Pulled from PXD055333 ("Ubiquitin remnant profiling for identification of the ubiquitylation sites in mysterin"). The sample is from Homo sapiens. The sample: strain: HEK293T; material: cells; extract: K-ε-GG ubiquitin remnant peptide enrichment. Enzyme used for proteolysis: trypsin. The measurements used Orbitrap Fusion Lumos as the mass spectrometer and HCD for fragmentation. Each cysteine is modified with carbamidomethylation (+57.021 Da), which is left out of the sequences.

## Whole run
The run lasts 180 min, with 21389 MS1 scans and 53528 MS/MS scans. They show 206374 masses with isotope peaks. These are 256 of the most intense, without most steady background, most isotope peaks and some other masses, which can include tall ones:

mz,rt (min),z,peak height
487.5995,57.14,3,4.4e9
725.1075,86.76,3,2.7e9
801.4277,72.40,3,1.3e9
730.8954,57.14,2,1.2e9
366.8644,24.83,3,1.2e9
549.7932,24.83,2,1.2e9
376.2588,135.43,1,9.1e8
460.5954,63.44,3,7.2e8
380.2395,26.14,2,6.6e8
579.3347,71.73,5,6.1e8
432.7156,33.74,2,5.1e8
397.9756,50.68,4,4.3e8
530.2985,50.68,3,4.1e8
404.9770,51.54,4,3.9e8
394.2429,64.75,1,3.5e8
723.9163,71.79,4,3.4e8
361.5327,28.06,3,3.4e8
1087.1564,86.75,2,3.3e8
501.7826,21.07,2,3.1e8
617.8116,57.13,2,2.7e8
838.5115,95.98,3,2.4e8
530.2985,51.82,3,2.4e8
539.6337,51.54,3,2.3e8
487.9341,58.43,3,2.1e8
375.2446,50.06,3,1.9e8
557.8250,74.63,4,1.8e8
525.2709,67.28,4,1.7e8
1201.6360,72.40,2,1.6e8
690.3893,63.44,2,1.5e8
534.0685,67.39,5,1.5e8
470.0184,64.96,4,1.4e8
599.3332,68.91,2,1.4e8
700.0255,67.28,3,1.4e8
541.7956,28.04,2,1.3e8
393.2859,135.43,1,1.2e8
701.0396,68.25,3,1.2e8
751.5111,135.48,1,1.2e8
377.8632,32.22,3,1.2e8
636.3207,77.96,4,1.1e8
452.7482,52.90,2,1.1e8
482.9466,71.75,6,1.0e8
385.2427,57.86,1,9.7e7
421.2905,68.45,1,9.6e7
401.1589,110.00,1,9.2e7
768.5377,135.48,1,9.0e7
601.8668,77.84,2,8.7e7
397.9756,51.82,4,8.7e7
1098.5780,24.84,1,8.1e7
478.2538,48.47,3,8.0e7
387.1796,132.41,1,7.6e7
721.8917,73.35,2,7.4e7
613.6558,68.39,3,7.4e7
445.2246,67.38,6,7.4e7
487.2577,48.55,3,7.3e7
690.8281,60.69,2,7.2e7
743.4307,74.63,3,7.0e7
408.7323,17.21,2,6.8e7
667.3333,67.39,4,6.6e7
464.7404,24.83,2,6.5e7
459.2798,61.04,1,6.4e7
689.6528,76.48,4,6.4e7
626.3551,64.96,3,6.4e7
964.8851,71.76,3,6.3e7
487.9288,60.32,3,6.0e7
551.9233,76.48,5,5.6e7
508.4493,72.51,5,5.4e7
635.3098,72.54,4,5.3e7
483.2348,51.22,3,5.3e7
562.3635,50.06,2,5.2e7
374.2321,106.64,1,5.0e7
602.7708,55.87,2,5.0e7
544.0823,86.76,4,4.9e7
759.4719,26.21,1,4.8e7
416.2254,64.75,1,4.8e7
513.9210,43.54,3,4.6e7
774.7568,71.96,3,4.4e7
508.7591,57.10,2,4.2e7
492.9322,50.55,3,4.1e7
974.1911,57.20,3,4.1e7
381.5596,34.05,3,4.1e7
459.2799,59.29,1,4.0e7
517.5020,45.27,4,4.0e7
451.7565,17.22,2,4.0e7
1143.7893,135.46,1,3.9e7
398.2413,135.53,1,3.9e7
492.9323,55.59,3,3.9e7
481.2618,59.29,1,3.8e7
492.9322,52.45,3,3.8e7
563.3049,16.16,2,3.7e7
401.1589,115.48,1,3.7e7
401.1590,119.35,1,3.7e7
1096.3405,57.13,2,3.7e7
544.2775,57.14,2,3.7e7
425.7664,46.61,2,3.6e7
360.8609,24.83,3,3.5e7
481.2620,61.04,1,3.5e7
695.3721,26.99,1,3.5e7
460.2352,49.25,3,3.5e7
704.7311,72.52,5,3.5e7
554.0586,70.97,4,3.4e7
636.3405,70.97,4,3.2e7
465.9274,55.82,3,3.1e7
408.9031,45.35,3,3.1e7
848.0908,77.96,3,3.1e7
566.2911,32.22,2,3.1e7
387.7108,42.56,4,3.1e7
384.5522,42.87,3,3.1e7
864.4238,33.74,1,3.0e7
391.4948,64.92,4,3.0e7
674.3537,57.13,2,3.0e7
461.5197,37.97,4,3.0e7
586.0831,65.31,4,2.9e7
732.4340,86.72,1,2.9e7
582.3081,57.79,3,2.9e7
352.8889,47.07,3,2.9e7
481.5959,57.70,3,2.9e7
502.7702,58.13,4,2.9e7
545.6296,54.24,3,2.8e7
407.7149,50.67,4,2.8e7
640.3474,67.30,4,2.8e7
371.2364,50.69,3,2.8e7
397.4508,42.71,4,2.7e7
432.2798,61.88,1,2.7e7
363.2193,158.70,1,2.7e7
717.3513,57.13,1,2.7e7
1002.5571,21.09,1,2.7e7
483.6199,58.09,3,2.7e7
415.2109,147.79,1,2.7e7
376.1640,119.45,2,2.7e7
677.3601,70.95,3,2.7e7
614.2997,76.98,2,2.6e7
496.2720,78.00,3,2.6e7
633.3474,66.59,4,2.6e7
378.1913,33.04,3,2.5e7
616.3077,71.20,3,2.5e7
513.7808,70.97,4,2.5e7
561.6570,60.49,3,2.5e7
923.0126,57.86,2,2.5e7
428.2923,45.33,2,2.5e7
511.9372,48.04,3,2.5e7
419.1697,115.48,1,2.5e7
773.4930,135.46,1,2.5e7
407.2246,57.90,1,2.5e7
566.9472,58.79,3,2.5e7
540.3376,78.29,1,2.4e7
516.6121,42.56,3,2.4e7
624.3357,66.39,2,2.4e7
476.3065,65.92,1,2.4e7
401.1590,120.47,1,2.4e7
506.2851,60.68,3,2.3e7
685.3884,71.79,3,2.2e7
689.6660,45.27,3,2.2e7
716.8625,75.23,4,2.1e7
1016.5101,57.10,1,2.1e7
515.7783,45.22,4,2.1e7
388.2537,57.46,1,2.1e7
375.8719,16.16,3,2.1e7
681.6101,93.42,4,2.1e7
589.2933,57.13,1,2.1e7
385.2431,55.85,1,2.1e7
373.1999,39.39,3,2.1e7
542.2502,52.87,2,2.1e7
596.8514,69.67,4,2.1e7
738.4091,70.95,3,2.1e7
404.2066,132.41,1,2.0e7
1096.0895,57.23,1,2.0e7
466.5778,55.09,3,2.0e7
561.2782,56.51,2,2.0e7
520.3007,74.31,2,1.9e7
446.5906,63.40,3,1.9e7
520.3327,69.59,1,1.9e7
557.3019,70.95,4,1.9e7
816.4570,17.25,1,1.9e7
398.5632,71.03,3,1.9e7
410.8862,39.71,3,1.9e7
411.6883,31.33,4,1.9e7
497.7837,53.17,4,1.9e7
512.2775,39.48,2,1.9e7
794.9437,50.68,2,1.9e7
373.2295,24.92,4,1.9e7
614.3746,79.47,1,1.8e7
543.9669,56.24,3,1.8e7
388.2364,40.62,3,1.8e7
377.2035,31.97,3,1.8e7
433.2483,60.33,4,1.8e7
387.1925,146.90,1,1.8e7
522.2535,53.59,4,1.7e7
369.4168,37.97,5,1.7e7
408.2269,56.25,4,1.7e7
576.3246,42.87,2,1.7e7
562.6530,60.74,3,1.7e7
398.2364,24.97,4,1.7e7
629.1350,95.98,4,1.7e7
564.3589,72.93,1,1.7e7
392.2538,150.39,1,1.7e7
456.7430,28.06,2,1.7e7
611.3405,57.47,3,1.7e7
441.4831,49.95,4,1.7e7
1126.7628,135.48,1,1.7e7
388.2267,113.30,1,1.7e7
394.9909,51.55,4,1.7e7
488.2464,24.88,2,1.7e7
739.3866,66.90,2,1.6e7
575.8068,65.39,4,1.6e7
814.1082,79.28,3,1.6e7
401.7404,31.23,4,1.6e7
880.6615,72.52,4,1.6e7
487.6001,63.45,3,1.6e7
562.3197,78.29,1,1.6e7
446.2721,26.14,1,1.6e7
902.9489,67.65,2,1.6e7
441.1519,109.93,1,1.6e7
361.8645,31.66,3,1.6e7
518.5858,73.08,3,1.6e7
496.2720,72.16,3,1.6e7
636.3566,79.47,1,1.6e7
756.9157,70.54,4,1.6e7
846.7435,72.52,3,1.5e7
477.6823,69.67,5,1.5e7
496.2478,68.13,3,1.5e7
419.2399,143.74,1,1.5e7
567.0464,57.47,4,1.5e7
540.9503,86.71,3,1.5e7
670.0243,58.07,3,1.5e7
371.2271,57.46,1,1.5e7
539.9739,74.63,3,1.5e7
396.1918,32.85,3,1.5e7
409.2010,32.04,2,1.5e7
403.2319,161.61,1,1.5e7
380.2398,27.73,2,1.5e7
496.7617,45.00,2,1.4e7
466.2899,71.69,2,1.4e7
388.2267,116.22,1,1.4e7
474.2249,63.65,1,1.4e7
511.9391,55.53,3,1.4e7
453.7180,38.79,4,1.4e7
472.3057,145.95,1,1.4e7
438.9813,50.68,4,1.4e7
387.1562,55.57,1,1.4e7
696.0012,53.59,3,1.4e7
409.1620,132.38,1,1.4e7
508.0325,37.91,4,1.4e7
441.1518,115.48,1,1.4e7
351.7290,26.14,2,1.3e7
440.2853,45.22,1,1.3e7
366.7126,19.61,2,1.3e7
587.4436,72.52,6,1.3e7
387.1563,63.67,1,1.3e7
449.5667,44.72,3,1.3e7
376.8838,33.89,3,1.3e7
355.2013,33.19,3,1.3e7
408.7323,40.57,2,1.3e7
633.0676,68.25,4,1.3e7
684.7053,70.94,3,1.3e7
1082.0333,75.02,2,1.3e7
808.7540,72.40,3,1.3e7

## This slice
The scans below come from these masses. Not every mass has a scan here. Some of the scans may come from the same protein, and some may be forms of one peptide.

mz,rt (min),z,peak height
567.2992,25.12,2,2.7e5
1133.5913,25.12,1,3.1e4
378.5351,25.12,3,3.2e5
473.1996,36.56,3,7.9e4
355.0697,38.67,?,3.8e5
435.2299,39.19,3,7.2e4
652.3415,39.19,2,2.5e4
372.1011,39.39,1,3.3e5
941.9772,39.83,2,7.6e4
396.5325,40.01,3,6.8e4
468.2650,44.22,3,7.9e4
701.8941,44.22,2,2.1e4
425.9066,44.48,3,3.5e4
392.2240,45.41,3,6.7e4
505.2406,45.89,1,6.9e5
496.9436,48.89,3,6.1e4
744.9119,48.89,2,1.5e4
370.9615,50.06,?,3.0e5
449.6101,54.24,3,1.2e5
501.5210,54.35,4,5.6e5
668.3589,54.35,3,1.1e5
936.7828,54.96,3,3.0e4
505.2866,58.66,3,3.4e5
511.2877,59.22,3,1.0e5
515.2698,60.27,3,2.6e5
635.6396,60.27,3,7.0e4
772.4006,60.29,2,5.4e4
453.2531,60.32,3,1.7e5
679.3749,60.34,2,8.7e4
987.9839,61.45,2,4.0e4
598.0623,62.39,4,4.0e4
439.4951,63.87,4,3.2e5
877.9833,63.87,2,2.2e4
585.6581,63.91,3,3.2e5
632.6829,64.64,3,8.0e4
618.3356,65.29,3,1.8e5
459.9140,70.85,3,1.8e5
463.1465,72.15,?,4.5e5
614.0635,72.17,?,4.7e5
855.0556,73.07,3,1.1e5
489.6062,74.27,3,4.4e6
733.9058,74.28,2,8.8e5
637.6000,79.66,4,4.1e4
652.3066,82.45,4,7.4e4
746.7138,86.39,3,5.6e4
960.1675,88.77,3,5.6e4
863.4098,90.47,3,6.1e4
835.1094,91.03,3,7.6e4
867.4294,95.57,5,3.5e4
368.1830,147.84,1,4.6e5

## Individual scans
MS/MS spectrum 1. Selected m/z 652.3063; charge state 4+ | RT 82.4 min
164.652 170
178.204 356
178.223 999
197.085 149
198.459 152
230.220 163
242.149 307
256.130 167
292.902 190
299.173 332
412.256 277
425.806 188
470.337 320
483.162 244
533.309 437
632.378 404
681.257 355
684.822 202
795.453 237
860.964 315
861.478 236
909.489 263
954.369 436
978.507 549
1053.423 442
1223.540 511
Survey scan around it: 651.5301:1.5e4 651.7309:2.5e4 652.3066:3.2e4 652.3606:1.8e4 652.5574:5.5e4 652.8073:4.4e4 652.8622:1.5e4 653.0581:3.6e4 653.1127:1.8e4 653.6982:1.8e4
Ion assignments: none
Suggested sequence: no confident match

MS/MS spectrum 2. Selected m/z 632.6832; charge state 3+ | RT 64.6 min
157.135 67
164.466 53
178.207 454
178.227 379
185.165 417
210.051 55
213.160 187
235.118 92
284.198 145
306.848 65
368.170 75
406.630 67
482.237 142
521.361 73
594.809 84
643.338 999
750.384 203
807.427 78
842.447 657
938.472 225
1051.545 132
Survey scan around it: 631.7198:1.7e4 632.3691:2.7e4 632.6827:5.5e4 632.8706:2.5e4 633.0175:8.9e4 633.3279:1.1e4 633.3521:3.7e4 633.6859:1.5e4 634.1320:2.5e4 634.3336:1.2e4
Ion assignments: y4 at 482.237; y7 +K[GG]VD at 938.472; y9++ +HI at 594.809; y10++ +P at 643.338; y12++ +VD at 750.384; y14++ +AI at 842.447; b2 +LV at 213.160; b3 +A at 284.198; a2 at 185.165; internal-PH at 235.118
Suggested sequence: LVAIVDPHIK[GG]VDSGYR - near certain, 99%
From: Neutral alpha-glucosidase AB (GANAB, Q14697)

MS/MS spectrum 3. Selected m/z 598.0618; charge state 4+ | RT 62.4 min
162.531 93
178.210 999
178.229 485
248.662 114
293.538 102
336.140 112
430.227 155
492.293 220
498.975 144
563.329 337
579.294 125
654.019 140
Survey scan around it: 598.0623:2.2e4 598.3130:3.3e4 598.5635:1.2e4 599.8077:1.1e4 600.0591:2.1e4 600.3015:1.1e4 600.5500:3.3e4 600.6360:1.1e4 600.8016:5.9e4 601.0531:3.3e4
Ion assignments: y4 at 492.293; y5 +A at 563.329; b4 at 430.227
Suggested sequence: SDKVPENK[GG]NSHSLYLAGIFR - toss-up, 50% or SDK[GG]VPENKNSHSLYLAGIFR - long shot, 10%
From: Coatomer subunit gamma-2 (COPG2, Q9UBF2), if the peptide is right

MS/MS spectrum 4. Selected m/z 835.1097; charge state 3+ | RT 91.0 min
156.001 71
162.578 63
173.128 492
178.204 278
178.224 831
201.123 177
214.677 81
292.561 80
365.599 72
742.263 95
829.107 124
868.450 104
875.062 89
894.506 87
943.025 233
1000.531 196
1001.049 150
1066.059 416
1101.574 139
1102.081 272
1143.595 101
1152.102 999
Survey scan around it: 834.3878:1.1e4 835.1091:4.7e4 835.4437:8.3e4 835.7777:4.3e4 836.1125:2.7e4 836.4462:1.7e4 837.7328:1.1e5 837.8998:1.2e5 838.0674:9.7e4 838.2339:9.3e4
Ion assignments: y17++ at 943.025; y18++ +D at 1000.531; y19++ +M at 1066.059; y20++ +A at 1101.574; y21++ +T at 1152.102; b2 +TV at 201.123; y21-NH3++ at 1143.595; a2 at 173.128; precursor-H2O+++ at 829.107; y20++ isotope at 1102.081
Suggested sequence: TVTAMDVVYALKRQGRTLYGFGG - toss-up, 60%
From: Histone H4 (H4C1, P62805), if the peptide is right

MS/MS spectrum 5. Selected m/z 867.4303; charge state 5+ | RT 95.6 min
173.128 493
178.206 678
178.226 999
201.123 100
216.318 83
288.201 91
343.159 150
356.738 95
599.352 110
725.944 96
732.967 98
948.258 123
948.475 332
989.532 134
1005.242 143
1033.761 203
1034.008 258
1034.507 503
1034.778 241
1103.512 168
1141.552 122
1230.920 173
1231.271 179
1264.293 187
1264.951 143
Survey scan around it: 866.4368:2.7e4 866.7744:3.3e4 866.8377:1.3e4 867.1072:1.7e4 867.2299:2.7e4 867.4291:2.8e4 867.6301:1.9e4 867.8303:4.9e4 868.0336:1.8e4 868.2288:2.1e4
Ion assignments: none
Suggested sequence: unknown

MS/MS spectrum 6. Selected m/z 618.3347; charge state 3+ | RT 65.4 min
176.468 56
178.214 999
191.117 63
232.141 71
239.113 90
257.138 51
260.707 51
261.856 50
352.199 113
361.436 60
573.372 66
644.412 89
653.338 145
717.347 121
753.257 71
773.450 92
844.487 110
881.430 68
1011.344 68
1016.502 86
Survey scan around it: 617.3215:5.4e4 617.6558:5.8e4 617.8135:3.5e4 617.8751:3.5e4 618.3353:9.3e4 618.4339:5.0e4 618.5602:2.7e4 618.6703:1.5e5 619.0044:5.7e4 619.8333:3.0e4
Ion assignments: y4 at 573.372; y5 +A at 644.412; y6 +E at 773.450; y7 +A at 844.487; b2 +TH at 239.113; b3 +L at 352.199; b6 +PGF at 653.338
Suggested sequence: THLPGFVEQAEALK[GG]AK - very likely, 90%
From: Peroxiredoxin-5, mitochondrial (PRDX5, P30044)

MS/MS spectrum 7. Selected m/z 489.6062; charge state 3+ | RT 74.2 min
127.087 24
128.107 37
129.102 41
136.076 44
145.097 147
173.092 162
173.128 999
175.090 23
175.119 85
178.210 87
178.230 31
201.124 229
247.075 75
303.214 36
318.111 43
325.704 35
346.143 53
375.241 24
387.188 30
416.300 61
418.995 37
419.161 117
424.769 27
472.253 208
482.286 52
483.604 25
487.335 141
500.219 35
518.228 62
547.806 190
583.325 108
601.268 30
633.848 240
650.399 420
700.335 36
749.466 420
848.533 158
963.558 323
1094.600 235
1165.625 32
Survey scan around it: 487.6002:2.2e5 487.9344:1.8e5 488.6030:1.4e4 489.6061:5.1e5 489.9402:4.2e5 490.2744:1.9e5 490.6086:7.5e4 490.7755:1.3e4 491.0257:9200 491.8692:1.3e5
Ion assignments: y1 +R at 175.119; y2 +K at 303.214; y3 +L at 416.300; y4 +A at 487.335; y5 +Y at 650.399; y5++ at 325.704; y6 +V at 749.466; y6++ at 375.241; y7 +V at 848.533; y7++ at 424.769; y8 +D at 963.558; y8++ at 482.286; y9 +M at 1094.600; y9++ at 547.806; y10 +A at 1165.625; y10++ at 583.325; y11++ +T at 633.848; b2 +TV at 201.124; b6-H2O at 601.268; b7-H2O at 700.335; a2 at 173.128; precursor-H2O+++ at 483.604; internal-TA-CO at 145.097; internal-TA at 173.092; internal-MD at 247.075; internal-AMD at 318.111; internal-MDV at 346.143; internal-TAMD at 419.161; Y immonium at 136.076
Suggested sequence: TVTAMDVVYALKR - near certain, 99%
From: Histone H4 (H4C1, P62805)

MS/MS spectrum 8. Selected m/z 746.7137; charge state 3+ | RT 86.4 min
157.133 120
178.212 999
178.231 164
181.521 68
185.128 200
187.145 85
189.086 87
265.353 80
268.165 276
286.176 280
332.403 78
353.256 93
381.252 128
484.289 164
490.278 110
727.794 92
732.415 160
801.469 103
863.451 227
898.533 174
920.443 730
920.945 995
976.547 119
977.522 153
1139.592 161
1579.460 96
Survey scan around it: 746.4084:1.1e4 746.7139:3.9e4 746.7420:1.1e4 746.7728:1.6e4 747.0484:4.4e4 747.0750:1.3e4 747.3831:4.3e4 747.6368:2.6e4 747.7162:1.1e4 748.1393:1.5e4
Ion assignments: y4 at 490.278; y5 +K[GG] at 732.415; y6 +M at 863.451; y7 +I at 976.547; y8 +Y at 1139.592; y15++ at 920.443; b2 +AL at 185.128; b3 +T at 286.176; b3-H2O at 268.165; b4-H2O at 381.252; a2 at 157.133; y15++ isotope at 920.945
Suggested sequence: ALTLPGSSENEYIMK[GG]AIMR - very likely, 90%
From: Exportin-2 (CSE1L, P55060)

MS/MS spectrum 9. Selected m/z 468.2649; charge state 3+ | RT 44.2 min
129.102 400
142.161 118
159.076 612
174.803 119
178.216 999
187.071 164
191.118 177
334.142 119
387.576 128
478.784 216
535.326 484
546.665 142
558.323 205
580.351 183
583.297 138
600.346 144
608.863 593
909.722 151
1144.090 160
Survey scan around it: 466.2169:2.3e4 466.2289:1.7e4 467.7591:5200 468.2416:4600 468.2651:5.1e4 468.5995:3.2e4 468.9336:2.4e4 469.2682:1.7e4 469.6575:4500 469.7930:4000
Ion assignments: y5 at 558.323; y7++ +K[GG]R at 478.784; y8++ +L at 535.326; y9++ +F at 608.863; b2 +DA at 187.071; b3 +F at 334.142; y1-H2O at 129.102; y9-NH3++ at 600.346; a2 at 159.076
Suggested sequence: DAFLK[GG]RPISNK - very likely, 90%
From: Box C/D snoRNA protein 1 (ZNHIT6, Q9NWK9)

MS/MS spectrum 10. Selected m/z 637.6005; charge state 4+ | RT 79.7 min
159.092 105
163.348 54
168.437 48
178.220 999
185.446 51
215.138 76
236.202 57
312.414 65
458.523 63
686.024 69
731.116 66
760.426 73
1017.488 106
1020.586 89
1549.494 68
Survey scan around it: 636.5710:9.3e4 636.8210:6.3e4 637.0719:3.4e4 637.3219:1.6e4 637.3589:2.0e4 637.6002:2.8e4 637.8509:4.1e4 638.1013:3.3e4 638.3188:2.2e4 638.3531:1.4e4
Ion assignments: y6 at 760.426; y8 +IF at 1020.586; b2 +LT at 215.138
Suggested sequence: LTELTK[GG]SINDNIAIFTEVQKR - toss-up, 60%
From: Cytoskeleton-associated protein 4 (CKAP4, Q07065), if the peptide is right

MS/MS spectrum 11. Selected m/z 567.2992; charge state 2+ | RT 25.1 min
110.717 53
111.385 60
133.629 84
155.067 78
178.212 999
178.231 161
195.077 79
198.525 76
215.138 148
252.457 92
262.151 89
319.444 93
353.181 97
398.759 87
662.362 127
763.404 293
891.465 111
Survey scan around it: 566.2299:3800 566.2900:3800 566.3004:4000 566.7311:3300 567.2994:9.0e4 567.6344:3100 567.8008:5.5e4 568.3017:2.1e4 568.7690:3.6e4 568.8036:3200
Ion assignments: y2 +SR at 262.151; y5 +SAK[GG] at 662.362; y6 +T at 763.404; y7 +Q at 891.465; b3-H2O at 353.181; a2 at 215.138
Suggested sequence: EIQTSAK[GG]SR - near certain, 99%
From: Cytoskeleton-associated protein 4 (CKAP4, Q07065)

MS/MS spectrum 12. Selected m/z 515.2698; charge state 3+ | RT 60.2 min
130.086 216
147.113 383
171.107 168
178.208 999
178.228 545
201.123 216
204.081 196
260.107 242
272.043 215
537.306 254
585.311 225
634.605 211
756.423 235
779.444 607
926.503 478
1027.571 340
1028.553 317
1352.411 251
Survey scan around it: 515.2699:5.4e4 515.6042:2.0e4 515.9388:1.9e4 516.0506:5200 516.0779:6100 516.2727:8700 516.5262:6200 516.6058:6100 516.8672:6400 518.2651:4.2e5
Ion assignments: y1 +K at 147.113; y4 +NYI at 537.306; y5 +K[GG] at 779.444; y6 +F at 926.503; y7 +T at 1027.571; b2 +VC at 260.107; y1-NH3 at 130.086; internal-VT at 201.123
Suggested sequence: VCASVTFK[GG]NYIK - near certain, 99%
From: Exportin-2 (CSE1L, P55060)

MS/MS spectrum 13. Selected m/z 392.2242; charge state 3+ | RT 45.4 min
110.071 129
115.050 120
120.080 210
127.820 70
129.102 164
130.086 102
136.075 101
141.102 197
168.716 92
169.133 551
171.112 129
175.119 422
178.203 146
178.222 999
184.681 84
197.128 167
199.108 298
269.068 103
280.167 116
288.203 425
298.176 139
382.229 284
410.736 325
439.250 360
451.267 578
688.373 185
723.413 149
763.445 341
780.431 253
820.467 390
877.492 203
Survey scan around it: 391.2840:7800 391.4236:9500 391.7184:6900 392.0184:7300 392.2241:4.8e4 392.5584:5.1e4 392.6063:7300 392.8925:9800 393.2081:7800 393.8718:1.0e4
Ion assignments: y1 +R at 175.119; y2 +I at 288.203; y3 +Y at 451.267; y5 +SK[GG] at 780.431; y6 +P at 877.492; y6++ at 439.250; b2 +TP at 199.108; b3 +V at 298.176; b3-H2O at 280.167; a2 at 171.112; Y immonium at 136.075
Suggested sequence: TPVPSK[GG]YIR - near certain, 99%
From: Coatomer subunit gamma-2 (COPG2, Q9UBF2)

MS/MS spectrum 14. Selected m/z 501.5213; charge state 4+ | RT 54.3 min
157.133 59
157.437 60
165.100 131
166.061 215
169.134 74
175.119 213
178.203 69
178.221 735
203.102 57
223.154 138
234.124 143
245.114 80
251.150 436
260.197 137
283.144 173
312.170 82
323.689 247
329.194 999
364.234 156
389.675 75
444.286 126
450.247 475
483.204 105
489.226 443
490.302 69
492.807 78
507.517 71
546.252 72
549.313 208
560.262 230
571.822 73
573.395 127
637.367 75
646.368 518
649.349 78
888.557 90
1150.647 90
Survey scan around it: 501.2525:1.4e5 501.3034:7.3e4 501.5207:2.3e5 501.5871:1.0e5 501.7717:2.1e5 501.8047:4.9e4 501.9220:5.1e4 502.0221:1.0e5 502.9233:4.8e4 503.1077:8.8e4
Ion assignments: y1 +R at 175.119; y3 +PG at 329.194; y3++ at 165.100; y4 +C at 489.226; y4++ at 245.114; y5 +A at 560.262; b2 +IH at 251.150; b3 +L at 364.234; b9++ at 571.822; y3-NH3 at 312.170; a2 at 223.154; internal-HLAQ at 450.247
Suggested sequence: IHLAQSLHK[GG]LSTACPGR - very likely, 90%
From: Exportin-2 (CSE1L, P55060)

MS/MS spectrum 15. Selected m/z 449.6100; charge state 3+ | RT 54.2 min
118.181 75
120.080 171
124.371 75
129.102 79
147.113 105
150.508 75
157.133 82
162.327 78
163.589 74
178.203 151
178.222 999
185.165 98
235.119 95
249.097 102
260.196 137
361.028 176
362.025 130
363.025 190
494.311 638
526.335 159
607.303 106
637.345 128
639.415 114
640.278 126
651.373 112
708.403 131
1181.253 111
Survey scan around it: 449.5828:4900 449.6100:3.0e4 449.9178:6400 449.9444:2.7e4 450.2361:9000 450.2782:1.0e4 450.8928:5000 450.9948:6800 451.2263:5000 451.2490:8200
Ion assignments: y1 +K at 147.113; y2 +I at 260.196; y4 +PH at 494.311; y6 +VD at 708.403; b4 at 526.335; b5 +I at 639.415; y1-H2O at 129.102
Suggested sequence: K[GG]LVAIVDPHIK - near certain, 99%
From: Neutral alpha-glucosidase AB (GANAB, Q14697)

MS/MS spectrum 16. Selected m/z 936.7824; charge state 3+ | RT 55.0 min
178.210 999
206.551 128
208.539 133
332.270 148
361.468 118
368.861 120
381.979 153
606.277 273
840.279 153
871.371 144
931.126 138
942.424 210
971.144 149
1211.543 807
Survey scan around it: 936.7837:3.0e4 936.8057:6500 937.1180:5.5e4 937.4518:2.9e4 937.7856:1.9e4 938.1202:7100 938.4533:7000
Ion assignments: y7 at 871.371; y8 +A at 942.424; y11 +PTA at 1211.543; y11++ at 606.277
Suggested sequence: SGLQQGK[GG]GNVDGVAATPTAASASCQYR - toss-up, 60%
From: Protein ARV1 (ARV1, Q9H2C2), if the peptide is right

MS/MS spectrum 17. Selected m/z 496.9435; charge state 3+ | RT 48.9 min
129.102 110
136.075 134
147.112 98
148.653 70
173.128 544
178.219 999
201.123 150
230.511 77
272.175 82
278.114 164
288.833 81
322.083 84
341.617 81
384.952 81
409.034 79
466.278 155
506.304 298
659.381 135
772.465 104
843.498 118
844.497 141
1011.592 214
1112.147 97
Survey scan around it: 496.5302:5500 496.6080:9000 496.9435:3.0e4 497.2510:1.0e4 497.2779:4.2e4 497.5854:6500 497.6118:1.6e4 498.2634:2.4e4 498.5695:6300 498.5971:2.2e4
Ion assignments: y1 +K at 147.112; y5 at 659.381; y6 +L at 772.465; y7 +A at 843.498; y9 +PA at 1011.592; y9++ at 506.304; b2 +TV at 201.123; y1-H2O at 129.102; a2 at 173.128; internal-YN at 278.114; Y immonium at 136.075
Suggested sequence: TVYNPAALK[GG]AAQK - near certain, 99%
From: RNA-binding protein 26 (RBM26, Q5T8P6)

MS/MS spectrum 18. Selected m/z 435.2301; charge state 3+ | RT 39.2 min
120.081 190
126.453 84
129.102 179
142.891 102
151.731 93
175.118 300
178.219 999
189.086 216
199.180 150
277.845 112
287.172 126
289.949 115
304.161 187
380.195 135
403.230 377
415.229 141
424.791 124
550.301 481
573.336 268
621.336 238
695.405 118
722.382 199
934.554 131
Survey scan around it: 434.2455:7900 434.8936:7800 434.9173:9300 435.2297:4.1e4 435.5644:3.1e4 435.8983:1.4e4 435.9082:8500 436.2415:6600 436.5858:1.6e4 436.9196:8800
Ion assignments: y1 +R at 175.118; y2 +E at 304.161; y3 +V at 403.230; y4 +F at 550.301; y5 +A at 621.336; y6 +T at 722.382; internal-K[GG]TA at 415.229; F immonium at 120.081
Suggested sequence: NPQK[GG]TAFVER - near certain, 99%
From: E3 ubiquitin-protein ligase TRIM4 (TRIM4, Q9C037)

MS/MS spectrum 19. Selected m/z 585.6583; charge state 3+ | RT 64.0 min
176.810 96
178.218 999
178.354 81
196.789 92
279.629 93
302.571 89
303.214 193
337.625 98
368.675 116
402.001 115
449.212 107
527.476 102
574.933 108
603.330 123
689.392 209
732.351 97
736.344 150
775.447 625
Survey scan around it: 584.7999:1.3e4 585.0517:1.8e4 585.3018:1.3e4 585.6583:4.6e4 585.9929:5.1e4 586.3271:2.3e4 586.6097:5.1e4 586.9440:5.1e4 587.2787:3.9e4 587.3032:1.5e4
Ion assignments: y2 +KR at 303.214; y6 at 775.447; b5 at 689.392
Suggested sequence: K[GG]YAVLYQPLFDKR - very likely, 90%
From: Nucleosome assembly protein 1-like 1 (NAP1L1, P55209)

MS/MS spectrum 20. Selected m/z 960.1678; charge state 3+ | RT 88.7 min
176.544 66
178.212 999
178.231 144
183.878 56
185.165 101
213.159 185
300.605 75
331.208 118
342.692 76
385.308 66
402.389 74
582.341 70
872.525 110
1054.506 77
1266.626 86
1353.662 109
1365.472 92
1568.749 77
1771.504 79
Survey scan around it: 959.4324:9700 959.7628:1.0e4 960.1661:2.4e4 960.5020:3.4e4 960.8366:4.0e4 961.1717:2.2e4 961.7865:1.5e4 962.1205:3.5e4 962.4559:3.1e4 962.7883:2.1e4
Ion assignments: y3 +GVR at 331.208; y6 +WLK[GG] at 872.525; y9 +ACY at 1266.626; y10 +S at 1353.662; y12 +SQ at 1568.749; b2 +VI at 213.159; a2 at 185.165
Suggested sequence: VIVGSLSVQDLQASQSACYWLK[GG]GVR - very likely, 90%
From: Metal cation symporter ZIP14 (SLC39A14, Q15043)

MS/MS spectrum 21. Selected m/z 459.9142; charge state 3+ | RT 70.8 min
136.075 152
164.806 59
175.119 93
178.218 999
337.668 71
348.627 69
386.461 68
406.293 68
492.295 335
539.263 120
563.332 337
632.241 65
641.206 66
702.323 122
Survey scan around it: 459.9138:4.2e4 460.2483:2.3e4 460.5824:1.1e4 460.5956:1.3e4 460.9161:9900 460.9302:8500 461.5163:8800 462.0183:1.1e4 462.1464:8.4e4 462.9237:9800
Ion assignments: y1 +R at 175.119; y4 +GIF at 492.295; y5 +A at 563.332; b5 at 539.263; b6 +Y at 702.323; Y immonium at 136.075
Suggested sequence: NSHSLYLAGIFR - very likely, 90%
From: Coatomer subunit gamma-2 (COPG2, Q9UBF2)

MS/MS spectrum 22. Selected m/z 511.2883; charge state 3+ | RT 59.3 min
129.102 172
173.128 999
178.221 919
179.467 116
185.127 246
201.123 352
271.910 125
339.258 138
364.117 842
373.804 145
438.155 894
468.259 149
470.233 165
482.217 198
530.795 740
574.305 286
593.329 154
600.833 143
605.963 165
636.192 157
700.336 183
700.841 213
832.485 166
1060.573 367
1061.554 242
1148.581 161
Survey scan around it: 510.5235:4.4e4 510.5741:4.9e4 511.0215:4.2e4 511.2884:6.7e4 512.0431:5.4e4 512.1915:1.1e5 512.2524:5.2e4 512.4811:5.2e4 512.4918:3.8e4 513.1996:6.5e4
Ion assignments: y5 at 593.329; y8 +PQK[GG] at 1060.573; y8++ at 530.795; y9++ +S at 574.305; b2 +TV at 201.123; y1-H2O at 129.102; y10-H2O++ at 600.833; a2 at 173.128; internal-PQK[GG] at 468.259
Suggested sequence: TVLASPQK[GG]IEGFK - very likely, 90%
From: S-adenosylmethionine decarboxylase proenzyme (AMD1, P17707)

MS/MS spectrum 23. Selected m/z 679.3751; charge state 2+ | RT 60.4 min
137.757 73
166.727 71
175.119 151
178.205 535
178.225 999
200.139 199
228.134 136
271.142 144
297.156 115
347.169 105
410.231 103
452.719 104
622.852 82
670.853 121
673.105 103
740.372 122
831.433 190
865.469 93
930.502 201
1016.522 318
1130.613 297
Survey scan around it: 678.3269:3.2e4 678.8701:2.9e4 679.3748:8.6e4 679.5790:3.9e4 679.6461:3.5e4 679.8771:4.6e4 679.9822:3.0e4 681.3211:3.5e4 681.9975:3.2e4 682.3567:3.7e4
Ion assignments: y1 +R at 175.119; y3 +GD at 347.169; y6 +K[GG]EL at 831.433; y7 +V at 930.502; y9 +SL at 1130.613; b2 +NL at 228.134; b3-H2O at 297.156; a2 at 200.139
Suggested sequence: NLSLVK[GG]ELGDR - near certain, 99%
From: G-protein-signaling modulator 1 (GPSM1, Q86YR5)

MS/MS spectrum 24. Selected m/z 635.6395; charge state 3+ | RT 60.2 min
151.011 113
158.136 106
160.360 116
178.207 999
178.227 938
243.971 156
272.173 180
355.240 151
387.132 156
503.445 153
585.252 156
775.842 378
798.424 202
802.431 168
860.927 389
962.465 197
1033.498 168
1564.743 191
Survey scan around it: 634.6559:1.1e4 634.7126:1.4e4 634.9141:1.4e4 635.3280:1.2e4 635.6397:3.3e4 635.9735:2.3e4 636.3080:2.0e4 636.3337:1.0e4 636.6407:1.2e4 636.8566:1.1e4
Ion assignments: y6 at 802.431; y7 +C at 962.465; y8 +A at 1033.498; y12++ at 775.842; b3 +QLL at 355.240; internal-PCE at 387.132
Suggested sequence: QLLPCEMACNEK[GG]LGK - likely, 70% or QLLPCEMACNEKLGK[GG] - long shot, 20%
From: N-acetylneuraminate-9-phosphate synthase (NANS, Q9NR45)

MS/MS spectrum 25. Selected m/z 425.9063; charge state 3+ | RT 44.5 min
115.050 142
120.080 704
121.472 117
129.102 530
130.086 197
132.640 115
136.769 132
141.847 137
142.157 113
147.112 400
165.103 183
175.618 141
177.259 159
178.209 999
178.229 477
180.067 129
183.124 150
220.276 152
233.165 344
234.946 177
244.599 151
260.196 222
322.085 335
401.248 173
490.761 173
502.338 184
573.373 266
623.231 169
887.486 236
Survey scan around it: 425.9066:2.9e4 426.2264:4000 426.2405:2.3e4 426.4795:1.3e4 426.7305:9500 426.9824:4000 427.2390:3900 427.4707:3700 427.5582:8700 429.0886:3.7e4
Ion assignments: none
Suggested sequence: none found

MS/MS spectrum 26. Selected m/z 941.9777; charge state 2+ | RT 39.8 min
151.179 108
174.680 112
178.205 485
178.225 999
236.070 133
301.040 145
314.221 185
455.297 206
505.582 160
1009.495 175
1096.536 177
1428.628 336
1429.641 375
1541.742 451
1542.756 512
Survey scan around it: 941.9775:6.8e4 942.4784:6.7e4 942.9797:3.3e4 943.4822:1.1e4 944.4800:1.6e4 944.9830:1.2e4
Ion assignments: y10 at 1009.495; y11 +S at 1096.536; y16 at 1541.742; b3 +K[GG]VL at 455.297; a2 at 314.221; y16 isotope at 1542.756
Suggested sequence: K[GG]VLGSSTSATNSTSVSSR - toss-up, 60%
From: PCNA-associated factor (PCLAF, Q15004), if the peptide is right

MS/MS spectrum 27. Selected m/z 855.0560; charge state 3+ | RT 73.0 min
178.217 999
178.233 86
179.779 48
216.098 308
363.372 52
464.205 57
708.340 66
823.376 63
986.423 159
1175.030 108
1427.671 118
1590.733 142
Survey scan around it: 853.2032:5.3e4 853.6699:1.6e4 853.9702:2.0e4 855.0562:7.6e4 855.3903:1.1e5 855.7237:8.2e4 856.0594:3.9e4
Ion assignments: y5 at 708.340; y6 +D at 823.376; y7 +Y at 986.423; y10 +AQK[GG] at 1427.671; y11 +Y at 1590.733; b2 +SQ at 216.098
Suggested sequence: SQICDNAALYAQK[GG]YDEEFQR - very likely, 90%
From: Exportin-2 (CSE1L, P55060)

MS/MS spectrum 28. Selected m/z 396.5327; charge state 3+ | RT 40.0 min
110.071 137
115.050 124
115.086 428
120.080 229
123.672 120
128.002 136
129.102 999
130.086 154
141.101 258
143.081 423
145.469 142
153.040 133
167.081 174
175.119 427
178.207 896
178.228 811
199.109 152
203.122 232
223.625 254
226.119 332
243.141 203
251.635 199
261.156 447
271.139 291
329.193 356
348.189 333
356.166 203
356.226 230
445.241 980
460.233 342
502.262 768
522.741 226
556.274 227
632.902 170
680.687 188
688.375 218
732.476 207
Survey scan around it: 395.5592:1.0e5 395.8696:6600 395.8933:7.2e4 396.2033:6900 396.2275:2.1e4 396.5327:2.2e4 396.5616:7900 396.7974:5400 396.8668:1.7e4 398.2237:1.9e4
Ion assignments: none
Suggested sequence: no confident match

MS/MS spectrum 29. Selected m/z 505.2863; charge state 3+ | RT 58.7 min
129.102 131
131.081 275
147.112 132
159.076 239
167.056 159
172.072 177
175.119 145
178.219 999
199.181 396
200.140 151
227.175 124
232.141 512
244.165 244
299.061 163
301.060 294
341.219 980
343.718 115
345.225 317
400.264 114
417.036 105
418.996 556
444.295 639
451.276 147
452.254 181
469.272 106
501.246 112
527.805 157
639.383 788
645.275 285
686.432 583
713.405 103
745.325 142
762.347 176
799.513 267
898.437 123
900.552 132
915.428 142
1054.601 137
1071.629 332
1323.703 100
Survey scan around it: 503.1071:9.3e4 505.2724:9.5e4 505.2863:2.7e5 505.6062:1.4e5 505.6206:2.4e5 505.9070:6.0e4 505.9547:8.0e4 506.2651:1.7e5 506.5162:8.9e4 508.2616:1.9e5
Ion assignments: y1 +R at 175.119; y2 +G at 232.141; y3 +L at 345.225; y4 +V at 444.295; y5 +K[GG] at 686.432; y5++ at 343.718; y6 +L at 799.513; y6++ at 400.264; y9 +GNT at 1071.629; b2 +AS at 159.076; y9-NH3 at 1054.601; y9-NH3++ at 527.805; a2 at 131.081
Suggested sequence: ASGNLGNTLK[GG]VLGR - near certain, 99%
From: G-protein-signaling modulator 1 (GPSM1, Q86YR5)

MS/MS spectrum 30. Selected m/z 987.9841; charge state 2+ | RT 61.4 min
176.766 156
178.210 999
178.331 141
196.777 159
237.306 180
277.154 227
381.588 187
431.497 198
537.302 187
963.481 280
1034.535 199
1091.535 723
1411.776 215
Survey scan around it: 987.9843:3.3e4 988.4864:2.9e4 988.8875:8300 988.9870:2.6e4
Ion assignments: y9 at 963.481; y11 +GA at 1091.535; b2 +LY at 277.154
Suggested sequence: LYYAMK[GG]GAGTDDSTLVR - toss-up, 60%
From: Annexin A7 (ANXA7, P20073), if the peptide is right

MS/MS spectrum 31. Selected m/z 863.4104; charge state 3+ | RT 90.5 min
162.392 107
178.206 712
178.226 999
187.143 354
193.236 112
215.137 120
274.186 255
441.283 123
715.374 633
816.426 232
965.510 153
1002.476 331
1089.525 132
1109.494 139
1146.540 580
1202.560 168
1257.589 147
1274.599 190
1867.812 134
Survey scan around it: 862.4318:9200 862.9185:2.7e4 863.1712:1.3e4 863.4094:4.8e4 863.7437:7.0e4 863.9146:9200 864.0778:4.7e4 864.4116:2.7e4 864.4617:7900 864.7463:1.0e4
Ion assignments: y2 +VR at 274.186; y6 at 715.374; y7 +T at 816.426; y9 +GE at 1002.476; y10 +S at 1089.525; y11 +G at 1146.540; y12 +Q at 1274.599; b2 +TL at 215.137; y12-NH3 at 1257.589; a2 at 187.143
Suggested sequence: TLFGK[GG]MMDYLQGSGETPQTDVR - very likely, 90%
From: Neutral alpha-glucosidase AB (GANAB, Q14697)

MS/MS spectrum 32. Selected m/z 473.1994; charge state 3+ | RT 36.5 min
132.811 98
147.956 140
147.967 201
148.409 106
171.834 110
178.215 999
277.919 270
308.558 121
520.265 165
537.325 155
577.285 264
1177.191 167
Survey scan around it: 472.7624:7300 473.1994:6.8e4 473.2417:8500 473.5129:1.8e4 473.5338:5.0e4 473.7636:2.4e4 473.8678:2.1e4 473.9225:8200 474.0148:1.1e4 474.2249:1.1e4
Ion assignments: y3 +CK[GG]R at 577.285
Suggested sequence: TCEESSFCK[GG]R - toss-up, 60%
From: Neutral alpha-glucosidase AB (GANAB, Q14697), if the peptide is right

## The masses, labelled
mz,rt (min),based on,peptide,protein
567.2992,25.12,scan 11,EIQTSAK[GG]SR,CKAP4
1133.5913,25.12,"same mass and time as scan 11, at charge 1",EIQTSAK[GG]SR,CKAP4
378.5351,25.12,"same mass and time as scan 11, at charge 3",EIQTSAK[GG]SR,CKAP4
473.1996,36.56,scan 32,TCEESSFCK[GG]R (uncertain),"GANAB, if the peptide is right"
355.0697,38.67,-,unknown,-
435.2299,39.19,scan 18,NPQK[GG]TAFVER,TRIM4
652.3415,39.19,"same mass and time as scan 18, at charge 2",NPQK[GG]TAFVER,TRIM4
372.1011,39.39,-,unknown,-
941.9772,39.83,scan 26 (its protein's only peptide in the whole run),K[GG]VLGSSTSATNSTSVSSR (uncertain),"PCLAF, if the peptide is right (rests on one peptide)"
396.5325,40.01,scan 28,unknown,-
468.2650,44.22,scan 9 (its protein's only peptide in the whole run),DAFLK[GG]RPISNK,ZNHIT6 (rests on one peptide)
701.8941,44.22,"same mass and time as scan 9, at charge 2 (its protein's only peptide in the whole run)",DAFLK[GG]RPISNK,ZNHIT6 (rests on one peptide)
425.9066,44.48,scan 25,unknown,-
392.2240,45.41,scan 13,TPVPSK[GG]YIR,COPG2
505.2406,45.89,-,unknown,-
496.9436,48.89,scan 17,TVYNPAALK[GG]AAQK,RBM26
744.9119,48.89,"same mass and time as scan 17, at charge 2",TVYNPAALK[GG]AAQK,RBM26
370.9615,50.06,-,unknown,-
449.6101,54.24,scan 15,K[GG]LVAIVDPHIK,GANAB
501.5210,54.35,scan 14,IHLAQSLHK[GG]LSTACPGR,CSE1L
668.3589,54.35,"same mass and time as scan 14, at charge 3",IHLAQSLHK[GG]LSTACPGR,CSE1L
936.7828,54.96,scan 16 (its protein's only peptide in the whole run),SGLQQGK[GG]GNVDGVAATPTAASASCQYR (uncertain),"ARV1, if the peptide is right (rests on one peptide)"
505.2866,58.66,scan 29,ASGNLGNTLK[GG]VLGR,GPSM1
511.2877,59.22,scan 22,TVLASPQK[GG]IEGFK,AMD1
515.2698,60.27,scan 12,VCASVTFK[GG]NYIK,CSE1L
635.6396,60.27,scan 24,QLLPCEMACNEK[GG]LGK (site uncertain),NANS
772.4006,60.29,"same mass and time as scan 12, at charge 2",VCASVTFK[GG]NYIK,CSE1L
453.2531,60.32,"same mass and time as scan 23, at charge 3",NLSLVK[GG]ELGDR,GPSM1
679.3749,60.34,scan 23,NLSLVK[GG]ELGDR,GPSM1
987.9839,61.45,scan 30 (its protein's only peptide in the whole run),LYYAMK[GG]GAGTDDSTLVR (uncertain),"ANXA7, if the peptide is right (rests on one peptide)"
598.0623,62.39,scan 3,SDKVPENK[GG]NSHSLYLAGIFR (uncertain),"COPG2, if the peptide is right"
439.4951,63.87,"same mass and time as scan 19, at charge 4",K[GG]YAVLYQPLFDKR,NAP1L1
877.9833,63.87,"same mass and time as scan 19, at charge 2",K[GG]YAVLYQPLFDKR,NAP1L1
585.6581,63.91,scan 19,K[GG]YAVLYQPLFDKR,NAP1L1
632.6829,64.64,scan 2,LVAIVDPHIK[GG]VDSGYR,GANAB
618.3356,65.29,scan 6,THLPGFVEQAEALK[GG]AK,PRDX5
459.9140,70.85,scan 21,NSHSLYLAGIFR,COPG2
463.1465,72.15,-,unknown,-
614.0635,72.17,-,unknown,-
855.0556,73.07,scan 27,SQICDNAALYAQK[GG]YDEEFQR,CSE1L
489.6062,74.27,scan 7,TVTAMDVVYALKR,H4C1
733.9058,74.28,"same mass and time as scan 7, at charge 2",TVTAMDVVYALKR,H4C1
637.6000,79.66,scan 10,LTELTK[GG]SINDNIAIFTEVQKR (uncertain),"CKAP4, if the peptide is right"
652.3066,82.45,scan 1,unknown,-
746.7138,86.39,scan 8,ALTLPGSSENEYIMK[GG]AIMR,CSE1L
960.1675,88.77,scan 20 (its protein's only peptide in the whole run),VIVGSLSVQDLQASQSACYWLK[GG]GVR,SLC39A14 (rests on one peptide)
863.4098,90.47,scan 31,TLFGK[GG]MMDYLQGSGETPQTDVR,GANAB
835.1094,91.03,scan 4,TVTAMDVVYALKRQGRTLYGFGG (uncertain),"H4C1, if the peptide is right"
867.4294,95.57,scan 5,unknown,-
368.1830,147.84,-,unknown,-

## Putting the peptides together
- Scans 2, 15 and 31: 3 peptides of Neutral alpha-glucosidase AB (GANAB, Q14697). These scans cover residues 333-354 and 462-478 of its 944 residues. Scan 32 may belong here too.
- Scans 8, 12, 14 and 27: 4 peptides of Exportin-2 (CSE1L, P55060). These scans cover residues 60-71, 269-288, 560-578 and 926-942 of its 971 residues.
- Scans 13 and 21: 2 peptides of Coatomer subunit gamma-2 (COPG2, Q9UBF2). These scans cover residues 466-474 and 821-832 of its 871 residues. Scan 3 may belong here too.
- Scans 23 and 29: 2 peptides of G-protein-signaling modulator 1 (GPSM1, Q86YR5). These scans cover residues 108-121 and 195-205 of its 675 residues.